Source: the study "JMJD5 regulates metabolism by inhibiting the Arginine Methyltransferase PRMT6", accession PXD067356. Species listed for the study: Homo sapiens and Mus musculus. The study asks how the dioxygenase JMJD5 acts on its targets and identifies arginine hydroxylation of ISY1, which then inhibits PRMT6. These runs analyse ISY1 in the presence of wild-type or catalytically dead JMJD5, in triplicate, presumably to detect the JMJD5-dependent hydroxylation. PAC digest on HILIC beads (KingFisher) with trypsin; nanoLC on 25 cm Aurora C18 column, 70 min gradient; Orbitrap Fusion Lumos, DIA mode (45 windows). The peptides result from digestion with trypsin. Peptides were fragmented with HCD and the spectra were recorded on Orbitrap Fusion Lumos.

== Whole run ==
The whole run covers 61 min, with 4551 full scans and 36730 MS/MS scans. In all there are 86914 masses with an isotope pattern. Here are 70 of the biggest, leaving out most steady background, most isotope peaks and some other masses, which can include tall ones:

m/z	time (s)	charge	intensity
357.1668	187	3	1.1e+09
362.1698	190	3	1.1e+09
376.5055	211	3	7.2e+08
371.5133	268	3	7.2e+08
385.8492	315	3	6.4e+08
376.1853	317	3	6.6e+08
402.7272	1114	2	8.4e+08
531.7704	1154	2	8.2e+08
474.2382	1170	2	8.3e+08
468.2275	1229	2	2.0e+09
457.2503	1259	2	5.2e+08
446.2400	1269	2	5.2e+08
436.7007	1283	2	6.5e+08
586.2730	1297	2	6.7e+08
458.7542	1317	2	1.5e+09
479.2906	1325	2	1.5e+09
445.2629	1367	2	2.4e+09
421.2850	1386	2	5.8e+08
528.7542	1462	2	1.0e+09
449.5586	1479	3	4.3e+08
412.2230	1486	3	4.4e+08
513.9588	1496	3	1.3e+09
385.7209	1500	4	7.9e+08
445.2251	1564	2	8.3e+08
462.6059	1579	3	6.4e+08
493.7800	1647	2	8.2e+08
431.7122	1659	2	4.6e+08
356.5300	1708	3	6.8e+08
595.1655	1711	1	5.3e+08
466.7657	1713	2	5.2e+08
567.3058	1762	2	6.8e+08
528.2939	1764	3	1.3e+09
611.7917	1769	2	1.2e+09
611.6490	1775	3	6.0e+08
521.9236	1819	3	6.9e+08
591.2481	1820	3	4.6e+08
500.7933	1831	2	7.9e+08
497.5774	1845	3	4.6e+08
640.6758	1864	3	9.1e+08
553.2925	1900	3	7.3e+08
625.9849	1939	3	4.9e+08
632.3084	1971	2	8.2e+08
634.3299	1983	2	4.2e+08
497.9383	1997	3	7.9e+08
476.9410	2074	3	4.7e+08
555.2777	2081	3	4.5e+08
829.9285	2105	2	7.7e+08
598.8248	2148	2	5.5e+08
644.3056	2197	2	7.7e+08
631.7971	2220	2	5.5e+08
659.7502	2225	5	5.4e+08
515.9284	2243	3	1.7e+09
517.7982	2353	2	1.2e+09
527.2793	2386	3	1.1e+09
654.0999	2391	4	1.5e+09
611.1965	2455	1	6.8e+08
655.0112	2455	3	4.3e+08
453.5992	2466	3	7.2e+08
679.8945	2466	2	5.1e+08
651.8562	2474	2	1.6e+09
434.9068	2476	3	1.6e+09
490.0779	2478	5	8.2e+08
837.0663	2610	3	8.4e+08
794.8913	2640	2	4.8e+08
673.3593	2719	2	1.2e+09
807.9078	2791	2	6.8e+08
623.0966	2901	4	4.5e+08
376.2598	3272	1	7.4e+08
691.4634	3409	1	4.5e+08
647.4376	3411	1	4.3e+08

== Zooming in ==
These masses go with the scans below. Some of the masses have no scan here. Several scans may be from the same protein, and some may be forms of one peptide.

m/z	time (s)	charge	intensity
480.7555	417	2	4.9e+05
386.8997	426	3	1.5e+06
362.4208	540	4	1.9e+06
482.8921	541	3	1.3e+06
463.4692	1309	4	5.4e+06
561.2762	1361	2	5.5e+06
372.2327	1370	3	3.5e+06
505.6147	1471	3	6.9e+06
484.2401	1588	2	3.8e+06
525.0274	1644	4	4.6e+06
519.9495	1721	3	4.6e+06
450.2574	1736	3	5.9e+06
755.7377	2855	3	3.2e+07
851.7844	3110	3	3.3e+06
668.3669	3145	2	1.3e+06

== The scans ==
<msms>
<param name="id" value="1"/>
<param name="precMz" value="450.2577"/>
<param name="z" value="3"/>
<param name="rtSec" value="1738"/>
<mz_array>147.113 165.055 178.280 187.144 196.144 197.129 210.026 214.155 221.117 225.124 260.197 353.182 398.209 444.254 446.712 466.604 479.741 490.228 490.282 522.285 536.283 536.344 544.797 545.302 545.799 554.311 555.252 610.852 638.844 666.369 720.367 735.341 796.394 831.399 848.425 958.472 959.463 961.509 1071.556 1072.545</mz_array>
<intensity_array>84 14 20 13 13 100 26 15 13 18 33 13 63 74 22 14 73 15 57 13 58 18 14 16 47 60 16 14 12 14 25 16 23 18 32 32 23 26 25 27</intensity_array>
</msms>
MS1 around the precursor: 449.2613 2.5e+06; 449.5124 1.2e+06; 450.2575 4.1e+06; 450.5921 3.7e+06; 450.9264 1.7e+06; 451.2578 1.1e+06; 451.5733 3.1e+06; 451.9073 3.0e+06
Ion assignments: y1 at 147.113, prec-18^3+ at 444.254, b8-18^2+ at 479.741, b7-18^2+ at 398.209, y9^2+ at 554.311, b9-18^2+ at 536.283, y8^2+ at 490.282, y9-17^2+ at 545.799, y2 at 260.197, b8-18 at 958.472, b9-17 at 1072.545, b9-18 at 1071.556, b8-17 at 959.463, b7-17 at 796.394, y4 at 536.344, b2-17 at 225.124, y9-18^2+ at 545.302, a2 at 214.155, y10^2+ at 610.852, b3-17 at 353.182, y3^2+ at 187.144
Best match: QLQTRADYLIK [0.75]; or QLQTRADYLLK [0.25]
Source protein: Chromodomain-helicase-DNA-binding protein 1 (CHD1, O14646) (or a close relative)

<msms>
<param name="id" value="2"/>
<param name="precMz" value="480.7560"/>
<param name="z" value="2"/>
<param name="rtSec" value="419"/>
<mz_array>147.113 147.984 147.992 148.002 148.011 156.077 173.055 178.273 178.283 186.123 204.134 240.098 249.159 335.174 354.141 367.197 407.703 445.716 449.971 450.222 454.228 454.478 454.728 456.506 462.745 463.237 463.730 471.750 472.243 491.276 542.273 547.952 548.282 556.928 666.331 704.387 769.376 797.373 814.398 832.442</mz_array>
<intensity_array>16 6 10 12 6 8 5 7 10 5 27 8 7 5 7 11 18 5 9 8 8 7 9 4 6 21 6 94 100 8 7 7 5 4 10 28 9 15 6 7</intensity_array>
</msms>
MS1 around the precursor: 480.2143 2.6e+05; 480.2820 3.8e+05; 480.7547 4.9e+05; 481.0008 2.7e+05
Ion assignments: prec-17^2+ at 472.243, prec-18^2+ at 471.750, y6 at 704.387, b7^2+ at 407.703, y1 at 147.113, b7-17 at 797.373, b6-17 at 666.331, y4 at 491.276, b2-17 at 240.098, y7 at 832.442, b3-17 at 354.141, b7 at 814.398, y3 at 335.174
Best match: QQNVRGMK [0.99]
Source protein: Chromodomain-helicase-DNA-binding protein 1 (CHD1, O14646)

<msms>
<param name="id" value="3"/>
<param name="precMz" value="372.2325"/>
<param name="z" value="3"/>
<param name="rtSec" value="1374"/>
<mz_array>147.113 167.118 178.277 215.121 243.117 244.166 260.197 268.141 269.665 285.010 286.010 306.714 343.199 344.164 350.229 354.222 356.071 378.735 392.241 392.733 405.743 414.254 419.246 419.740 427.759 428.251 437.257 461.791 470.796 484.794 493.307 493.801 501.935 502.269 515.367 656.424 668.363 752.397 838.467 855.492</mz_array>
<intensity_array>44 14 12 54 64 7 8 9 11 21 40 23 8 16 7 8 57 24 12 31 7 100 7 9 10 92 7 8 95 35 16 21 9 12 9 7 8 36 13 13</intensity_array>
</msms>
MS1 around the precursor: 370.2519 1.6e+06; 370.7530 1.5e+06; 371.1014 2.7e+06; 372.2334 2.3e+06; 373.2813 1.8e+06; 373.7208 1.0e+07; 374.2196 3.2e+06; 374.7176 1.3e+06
Ion assignments: b7^2+ at 428.251, y1 at 147.113, b8^2+ at 484.794, b6^2+ at 392.733, b7 at 855.492, b7-17 at 838.467, b4^2+ at 269.665, b7-17^2+ at 419.740, b2-17 at 268.141, b5-17 at 668.363, a3 at 354.222, b5^2+ at 343.199, y2 at 260.197, b7-18^2+ at 419.246
Best match: QRPRFVALK [0.98]
Source protein: Chromodomain-helicase-DNA-binding protein 1 (CHD1, O14646) (or a close relative)

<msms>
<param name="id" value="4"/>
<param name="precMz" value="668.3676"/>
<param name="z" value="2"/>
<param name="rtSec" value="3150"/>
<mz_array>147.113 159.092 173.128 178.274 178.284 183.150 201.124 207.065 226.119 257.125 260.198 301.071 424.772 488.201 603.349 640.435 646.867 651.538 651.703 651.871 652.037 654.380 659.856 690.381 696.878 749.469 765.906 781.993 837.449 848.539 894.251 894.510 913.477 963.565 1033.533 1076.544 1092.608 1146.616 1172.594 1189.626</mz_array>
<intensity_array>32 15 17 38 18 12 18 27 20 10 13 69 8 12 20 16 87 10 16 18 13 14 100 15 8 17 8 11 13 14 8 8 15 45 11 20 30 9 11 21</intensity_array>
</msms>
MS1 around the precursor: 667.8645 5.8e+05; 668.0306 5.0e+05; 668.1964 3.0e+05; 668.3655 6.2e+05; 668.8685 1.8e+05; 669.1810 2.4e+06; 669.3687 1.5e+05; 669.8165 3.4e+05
Ion assignments: prec-17^2+ at 659.856, y8 at 963.565, y1 at 147.113, y9 at 1092.608, b10 at 1189.626, y10^2+ at 603.349, b9 at 1076.544, b2-18 at 226.119, y6 at 749.469, b8 at 913.477, y7 at 848.539, y2 at 260.198, b4 at 488.201, b10-17 at 1172.594, y7^2+ at 424.772
Best match: [+43.0058]-SLEDVVRAYLK [0.90]
Source protein: Eukaryotic translation initiation factor 3 subunit A (EIF3A, Q14152)

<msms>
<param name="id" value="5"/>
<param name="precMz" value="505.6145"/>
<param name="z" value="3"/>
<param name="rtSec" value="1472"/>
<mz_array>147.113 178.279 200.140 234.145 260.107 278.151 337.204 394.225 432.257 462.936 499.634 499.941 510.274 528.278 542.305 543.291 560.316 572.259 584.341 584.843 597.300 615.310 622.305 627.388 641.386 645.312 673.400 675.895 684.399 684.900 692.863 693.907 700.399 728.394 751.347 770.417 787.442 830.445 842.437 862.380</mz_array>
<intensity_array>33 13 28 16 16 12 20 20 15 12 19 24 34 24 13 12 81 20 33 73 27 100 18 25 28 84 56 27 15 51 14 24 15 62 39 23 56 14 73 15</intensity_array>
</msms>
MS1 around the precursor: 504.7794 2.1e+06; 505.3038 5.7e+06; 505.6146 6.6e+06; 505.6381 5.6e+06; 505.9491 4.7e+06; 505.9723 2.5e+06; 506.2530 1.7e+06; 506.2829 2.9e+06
Ion assignments: b5 at 615.310, y4 at 560.316, b7 at 842.437, b6 at 728.394, y6 at 787.442, y5 at 673.400, y1 at 147.113, b5-18 at 597.300, b4 at 528.278, prec-17^3+ at 499.941, y6-17 at 770.417, y5^2+ at 337.204, y6^2+ at 394.225, a6 at 700.399, y3 at 432.257, y4-18 at 542.305, y4-17 at 543.291
Best match: ERLESLNIQREK [0.99]
Source protein: Eukaryotic translation initiation factor 3 subunit A (EIF3A, Q14152)

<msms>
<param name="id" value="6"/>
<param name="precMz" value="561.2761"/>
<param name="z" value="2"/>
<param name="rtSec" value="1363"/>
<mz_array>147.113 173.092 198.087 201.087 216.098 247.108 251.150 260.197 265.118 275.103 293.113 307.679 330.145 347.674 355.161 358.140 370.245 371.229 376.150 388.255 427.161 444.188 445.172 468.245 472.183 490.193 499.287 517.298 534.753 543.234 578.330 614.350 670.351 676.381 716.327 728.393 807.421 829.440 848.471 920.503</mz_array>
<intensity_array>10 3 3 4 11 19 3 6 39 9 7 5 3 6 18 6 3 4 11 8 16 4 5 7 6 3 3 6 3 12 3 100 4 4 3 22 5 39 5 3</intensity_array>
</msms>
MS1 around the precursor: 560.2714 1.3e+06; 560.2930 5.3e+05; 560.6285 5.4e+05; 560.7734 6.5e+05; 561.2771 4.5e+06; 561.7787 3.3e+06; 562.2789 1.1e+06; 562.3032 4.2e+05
Ion assignments: y5 at 614.350, y7 at 829.440, a2 at 265.118, y6 at 728.393, PEQ internal at 355.161, b3-18 at 376.150, TN internal at 216.098, y1 at 147.113, b2-18 at 275.103, y3 at 388.255, PEQI internal at 468.245, b2 at 293.113, y2 at 260.197, y4 at 517.298, y5^2+ at 307.679, y3-17 at 371.229, TN-18 internal at 198.087, y4-18 at 499.287, y3-18 at 370.245, b4-18 at 490.193
Best match: EYTNPEQIK [0.99]
Source protein: Chromodomain-helicase-DNA-binding protein 1 (CHD1, O14646)

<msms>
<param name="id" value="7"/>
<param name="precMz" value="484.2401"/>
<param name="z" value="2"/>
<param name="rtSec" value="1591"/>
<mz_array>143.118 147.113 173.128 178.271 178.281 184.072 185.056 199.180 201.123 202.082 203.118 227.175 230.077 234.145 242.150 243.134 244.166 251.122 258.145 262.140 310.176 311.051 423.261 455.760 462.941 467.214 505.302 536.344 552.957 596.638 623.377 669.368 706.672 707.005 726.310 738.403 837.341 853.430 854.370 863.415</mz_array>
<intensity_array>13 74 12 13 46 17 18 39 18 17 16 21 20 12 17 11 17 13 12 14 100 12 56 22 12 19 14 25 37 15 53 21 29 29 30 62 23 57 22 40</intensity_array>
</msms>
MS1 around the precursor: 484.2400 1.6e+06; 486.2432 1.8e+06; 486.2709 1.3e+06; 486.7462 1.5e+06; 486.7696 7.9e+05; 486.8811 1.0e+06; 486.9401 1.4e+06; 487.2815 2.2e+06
Ion assignments: y2 at 310.176, y1 at 147.113, y6 at 738.403, y7 at 853.430, y3 at 423.261, y5 at 623.377, LL-28 internal at 199.180, y4 at 536.344, LL internal at 227.175, b2 at 230.077, SL internal at 201.123, a2 at 202.082, SL-28 internal at 173.128
Best match: NDDSLLYK [0.99]
Source protein: Chromodomain-helicase-DNA-binding protein 1 (CHD1, O14646) (or a close relative)

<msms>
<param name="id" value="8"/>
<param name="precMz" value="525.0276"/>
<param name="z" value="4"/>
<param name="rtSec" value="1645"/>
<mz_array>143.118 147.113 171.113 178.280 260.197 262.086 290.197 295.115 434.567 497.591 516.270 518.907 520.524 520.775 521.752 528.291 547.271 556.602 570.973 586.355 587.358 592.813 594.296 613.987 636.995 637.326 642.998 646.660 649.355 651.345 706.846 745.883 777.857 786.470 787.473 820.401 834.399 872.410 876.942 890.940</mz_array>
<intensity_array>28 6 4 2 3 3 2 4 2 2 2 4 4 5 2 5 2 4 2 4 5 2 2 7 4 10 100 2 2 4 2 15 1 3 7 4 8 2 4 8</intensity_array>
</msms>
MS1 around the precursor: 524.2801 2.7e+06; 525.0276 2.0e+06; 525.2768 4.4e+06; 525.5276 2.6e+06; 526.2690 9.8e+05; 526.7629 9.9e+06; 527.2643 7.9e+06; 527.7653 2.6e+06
Ion assignments: y15^3+ at 642.998, a2 at 143.118, y14^3+ at 613.987, y1 at 147.113, y8^2+ at 528.291, prec-17^4+ at 520.775, b2 at 171.113, prec-18^4+ at 520.524, y2 at 260.197, y10^2+ at 649.355, y9^2+ at 592.813, y13^3+ at 570.973
Best match: GLSEREQLEHTRQC[+57.0215]LIK [0.99]
Source protein: Chromodomain-helicase-DNA-binding protein 1 (CHD1, O14646)

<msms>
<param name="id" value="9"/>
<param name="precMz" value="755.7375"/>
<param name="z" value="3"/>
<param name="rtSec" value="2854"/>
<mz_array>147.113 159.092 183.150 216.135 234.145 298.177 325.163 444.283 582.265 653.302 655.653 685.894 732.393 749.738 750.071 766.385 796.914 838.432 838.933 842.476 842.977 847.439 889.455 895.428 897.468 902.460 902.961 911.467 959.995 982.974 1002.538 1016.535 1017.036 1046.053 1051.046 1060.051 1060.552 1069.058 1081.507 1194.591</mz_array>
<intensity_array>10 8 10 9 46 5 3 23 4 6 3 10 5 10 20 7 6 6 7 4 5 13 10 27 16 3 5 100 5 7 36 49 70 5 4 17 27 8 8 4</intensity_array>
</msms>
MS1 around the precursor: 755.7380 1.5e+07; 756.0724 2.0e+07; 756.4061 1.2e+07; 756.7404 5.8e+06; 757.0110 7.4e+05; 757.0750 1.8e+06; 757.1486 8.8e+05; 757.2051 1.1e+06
Ion assignments: b15^2+ at 911.467, b17^2+ 13C at 1017.036, b17^2+ at 1016.535, y2 at 234.145, b18^2+ 13C at 1060.552, b8 at 895.428, y4 at 444.283, prec-17^3+ at 750.071, b18^2+ at 1060.051, b14^2+ at 847.439, y1 at 147.113, y11^2+ at 685.894, prec-18^3+ at 749.738, y2-18 at 216.135, immonium W at 159.092, b9 at 1081.507, b7 at 766.385, b14-18^2+ 13C at 838.933, b6 at 653.302, b13^2+ at 796.914, b14-18^2+ at 838.432, PIS internal at 298.177, y14^2+ 13C at 842.977, b16^2+ at 959.995, b12^2+ at 732.393, b15-17^2+ at 902.961, y14^2+ at 842.476, b5 at 582.265, b10 at 1194.591, b18-18^2+ at 1051.046, b3 at 325.163, b15-18^2+ at 902.460
Best match: [-17.0265]-QGRQEALEWLIRETQPISK [0.99]
Source protein: Xaa-Pro aminopeptidase 1 (XPNPEP1, Q9NQW7)

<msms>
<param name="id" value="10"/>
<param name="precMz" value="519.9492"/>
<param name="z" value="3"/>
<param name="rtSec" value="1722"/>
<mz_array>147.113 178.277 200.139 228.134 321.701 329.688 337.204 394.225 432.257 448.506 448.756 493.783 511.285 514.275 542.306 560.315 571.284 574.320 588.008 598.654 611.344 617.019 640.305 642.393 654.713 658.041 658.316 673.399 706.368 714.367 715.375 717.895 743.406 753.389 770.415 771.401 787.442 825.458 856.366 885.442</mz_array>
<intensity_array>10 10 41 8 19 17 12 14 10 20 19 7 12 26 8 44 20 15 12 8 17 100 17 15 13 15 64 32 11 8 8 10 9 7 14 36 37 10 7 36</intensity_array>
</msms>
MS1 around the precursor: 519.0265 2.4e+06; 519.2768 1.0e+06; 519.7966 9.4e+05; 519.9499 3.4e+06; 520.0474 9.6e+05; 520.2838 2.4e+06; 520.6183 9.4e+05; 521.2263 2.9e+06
Compared with scan 5, this peptide measures about 43.00 Da heavier. Shared peaks include scan 5's y1, y3, y4, y5, y5^2+, y6 and y6^2+. Moved by the same mass: scan 5's b4 to 571.284, b5 to 658.316, b6 to 771.401, b7 to 885.442.
Ion assignments: b5 at 658.316, y4 at 560.315, LN-28 internal at 200.139, y6 at 787.442, b7 at 885.442, b6 at 771.401, y5 at 673.399, prec-17^3+ at 514.275, b4 at 571.284, b5-18 at 640.305, y6-17 at 770.415, y6^2+ at 394.225, y5^2+ at 337.204, b11^2+ at 706.368, y1 at 147.113, y3 at 432.257, a6 at 743.406, LN internal at 228.134, y4-18 at 542.306, b6-18 at 753.389
Best match: [+43.0058]-ERLESLNIQREK [0.60]
Source protein: Eukaryotic translation initiation factor 3 subunit A (EIF3A, Q14152), if the peptide is right

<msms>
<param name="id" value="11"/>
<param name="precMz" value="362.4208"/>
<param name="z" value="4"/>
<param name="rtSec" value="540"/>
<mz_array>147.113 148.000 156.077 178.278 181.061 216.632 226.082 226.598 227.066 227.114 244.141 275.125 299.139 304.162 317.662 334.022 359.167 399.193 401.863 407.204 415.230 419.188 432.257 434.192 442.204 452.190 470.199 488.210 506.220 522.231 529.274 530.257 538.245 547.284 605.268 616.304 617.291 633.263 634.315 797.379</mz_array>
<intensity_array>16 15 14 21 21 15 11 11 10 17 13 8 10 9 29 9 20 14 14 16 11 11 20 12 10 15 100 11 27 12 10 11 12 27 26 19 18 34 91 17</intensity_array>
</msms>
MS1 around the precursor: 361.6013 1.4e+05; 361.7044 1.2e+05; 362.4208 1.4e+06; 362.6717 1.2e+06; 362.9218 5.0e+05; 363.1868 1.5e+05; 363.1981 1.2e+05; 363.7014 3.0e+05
Ion assignments: b4-17 at 470.199, y5 at 634.315, b5-17 at 633.263, y5^2+ at 317.662, y4 at 547.284, DSR internal at 359.167, y3 at 432.257, y5-18 at 616.304, y5-17 at 617.291, y6 at 797.379, y1 at 147.113, SRY internal at 407.204, y3^2+ at 216.632, y9^3+ at 401.863, y6^2+ at 399.193, SR internal at 244.141, b10^3+ at 434.192, DSRY internal at 522.231, y3-17 at 415.230, SDRE internal at 488.210, b2-18 at 226.082, y4-17 at 530.257, b2-17 at 227.066, y4-18 at 529.274
Best match: QDSRYYSDREK [0.99]
Source protein: Chromodomain-helicase-DNA-binding protein 1 (CHD1, O14646)

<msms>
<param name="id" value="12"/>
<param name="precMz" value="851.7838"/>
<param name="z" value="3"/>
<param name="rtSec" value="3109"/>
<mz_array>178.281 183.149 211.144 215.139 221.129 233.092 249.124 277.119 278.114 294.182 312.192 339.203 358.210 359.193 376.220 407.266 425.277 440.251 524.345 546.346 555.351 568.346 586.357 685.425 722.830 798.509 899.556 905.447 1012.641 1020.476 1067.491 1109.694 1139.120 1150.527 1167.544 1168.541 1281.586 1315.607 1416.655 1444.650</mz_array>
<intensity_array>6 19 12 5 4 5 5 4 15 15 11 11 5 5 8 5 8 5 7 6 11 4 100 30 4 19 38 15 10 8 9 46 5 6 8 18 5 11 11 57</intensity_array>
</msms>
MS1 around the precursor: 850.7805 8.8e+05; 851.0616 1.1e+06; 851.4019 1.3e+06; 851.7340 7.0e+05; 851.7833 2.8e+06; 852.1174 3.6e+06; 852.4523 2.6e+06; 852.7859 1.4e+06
Ion assignments: y5 at 586.357, b12 at 1444.650, y10 at 1109.694, y8 at 899.556, y6 at 685.425, PL-28 internal at 183.149, y7 at 798.509, b10 at 1168.541, PLT-18 internal at 294.182, b2 at 278.114, PL internal at 211.144, y10^2+ at 555.351, PIQ internal at 339.203, b11 at 1315.607, a12 at 1416.655, PLT internal at 312.192, y9 at 1012.641, b9 at 1067.491, y3 at 376.220, PLTL internal at 425.277, PLTLV internal at 524.345, y10-18^2+ at 546.346, b10-18 at 1150.527, TF internal at 249.124, y3-18 at 358.210, LT internal at 215.139, PIQT internal at 440.251, y3-17 at 359.193, FE internal at 277.119, y5-18 at 568.346, TF-28 internal at 221.129, b12^2+ at 722.830
Best match: YNFNN[+0.9840]RGSLTFEPLTLVPIQTK [0.50]; or YNFN[+0.9840]NRGSLTFEPLTLVPIQTK [0.40]
Source protein: Xaa-Pro aminopeptidase 1 (XPNPEP1, Q9NQW7)

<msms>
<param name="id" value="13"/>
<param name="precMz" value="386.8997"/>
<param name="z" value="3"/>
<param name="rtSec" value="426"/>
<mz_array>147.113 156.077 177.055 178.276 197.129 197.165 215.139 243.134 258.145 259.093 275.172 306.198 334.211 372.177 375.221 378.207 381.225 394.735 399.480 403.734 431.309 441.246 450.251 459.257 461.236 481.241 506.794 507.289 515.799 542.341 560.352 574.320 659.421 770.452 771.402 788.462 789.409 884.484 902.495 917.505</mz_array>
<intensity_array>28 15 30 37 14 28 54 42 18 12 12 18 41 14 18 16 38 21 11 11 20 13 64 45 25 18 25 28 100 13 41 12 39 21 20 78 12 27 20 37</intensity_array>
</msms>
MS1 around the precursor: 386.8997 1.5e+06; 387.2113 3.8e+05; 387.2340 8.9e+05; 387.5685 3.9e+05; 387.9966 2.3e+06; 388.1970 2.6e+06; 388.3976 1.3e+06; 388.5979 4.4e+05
Ion assignments: y8^2+ at 515.799, y6 at 788.462, y7-18^2+ at 450.251, LE-28 internal at 215.139, y7^2+ at 459.257, LE internal at 243.134, y4 at 560.352, y5 at 659.421, prec-17^3+ at 381.225, y7 at 917.505, y1 at 147.113, y8-17^2+ at 507.289, b7 at 884.484, b8^2+ at 506.794, y6-18 at 770.452, y6^2+ at 394.735, y3 at 431.309, LEE internal at 372.177, y4-18 at 542.341, EE internal at 259.093
Best match: KLEEVERKK [0.99]
Source protein: Eukaryotic translation initiation factor 3 subunit A (EIF3A, Q14152)

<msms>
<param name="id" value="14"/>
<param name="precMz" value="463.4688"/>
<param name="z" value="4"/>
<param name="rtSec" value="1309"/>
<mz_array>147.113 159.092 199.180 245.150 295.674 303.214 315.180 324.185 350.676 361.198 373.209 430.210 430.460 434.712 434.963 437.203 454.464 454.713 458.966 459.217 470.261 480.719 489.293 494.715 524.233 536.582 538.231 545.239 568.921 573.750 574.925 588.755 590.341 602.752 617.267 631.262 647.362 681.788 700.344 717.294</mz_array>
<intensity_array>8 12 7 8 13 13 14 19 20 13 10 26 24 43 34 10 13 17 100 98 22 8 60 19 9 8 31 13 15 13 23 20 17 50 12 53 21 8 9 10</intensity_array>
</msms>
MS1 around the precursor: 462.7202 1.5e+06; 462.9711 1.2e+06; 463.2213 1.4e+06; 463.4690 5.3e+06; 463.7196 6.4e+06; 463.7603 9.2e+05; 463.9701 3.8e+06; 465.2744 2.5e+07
Ion assignments: prec-18^4+ at 458.966, prec-17^4+ at 459.217, y3 at 489.293, b11^2+ at 631.262, b10^2+ at 602.752, y14^4+ at 434.712, y14^4+ 13C at 434.963, b9^2+ at 538.231, y5 at 647.362, y5^2+ at 324.185, b8^2+ at 494.715, y4 at 590.341, b14^3+ at 568.921, y5-18^2+ at 315.180, y2 at 303.214, y4^2+ at 295.674, immonium W at 159.092, b6 at 717.294, b7^2+ at 437.203, y3^2+ at 245.150, b12^2+ at 681.788, y1 at 147.113
Best match: DSRWGDRDSEGTWRK [0.99]
Source protein: Eukaryotic translation initiation factor 3 subunit A (EIF3A, Q14152)

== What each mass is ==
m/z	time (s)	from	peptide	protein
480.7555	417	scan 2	QQNVRGMK	CHD1
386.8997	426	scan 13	KLEEVERKK	EIF3A
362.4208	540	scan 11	QDSRYYSDREK	CHD1
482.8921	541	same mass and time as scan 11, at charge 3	QDSRYYSDREK	CHD1
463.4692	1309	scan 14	DSRWGDRDSEGTWRK	EIF3A
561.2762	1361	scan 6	EYTNPEQIK	CHD1
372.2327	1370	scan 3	QRPRFVALK	CHD1 (or a close relative)
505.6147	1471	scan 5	ERLESLNIQREK	EIF3A
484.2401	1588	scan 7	NDDSLLYK	CHD1 (or a close relative)
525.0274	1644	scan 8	GLSEREQLEHTRQC[+57.0215]LIK	CHD1
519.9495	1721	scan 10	[+43.0058]-ERLESLNIQREK (uncertain)	EIF3A, if the peptide is right
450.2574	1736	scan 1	QLQTRADYLIK (I or L uncertain)	CHD1 (or a close relative)
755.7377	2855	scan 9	[-17.0265]-QGRQEALEWLIRETQPISK	XPNPEP1
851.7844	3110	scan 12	YNFNN[+0.9840]RGSLTFEPLTLVPIQTK (site uncertain)	XPNPEP1
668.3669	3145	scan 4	[+43.0058]-SLEDVVRAYLK	EIF3A

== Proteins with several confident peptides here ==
- Scans 1, 2, 3, 6, 7, 8 and 11: 7 peptides of Chromodomain-helicase-DNA-binding protein 1 (CHD1, O14646). These scans cover residues 340-347, 459-467, 621-628, 1301-1311, 1437-1453, 1464-1472 and 1593-1603 of its 1710 residues. 3 of the peptides could also come from a close relative.
- Scans 4, 5, 13 and 14: 4 peptides of Eukaryotic translation initiation factor 3 subunit A (EIF3A, Q14152). These scans cover residues 85-95, 580-591, 850-858 and 887-901 of its 1382 residues. Scan 10 may belong here too.
- Scans 9 and 12: 2 peptides of Xaa-Pro aminopeptidase 1 (XPNPEP1, Q9NQW7). These scans cover residues 549-570 and 603-621 of its 623 residues.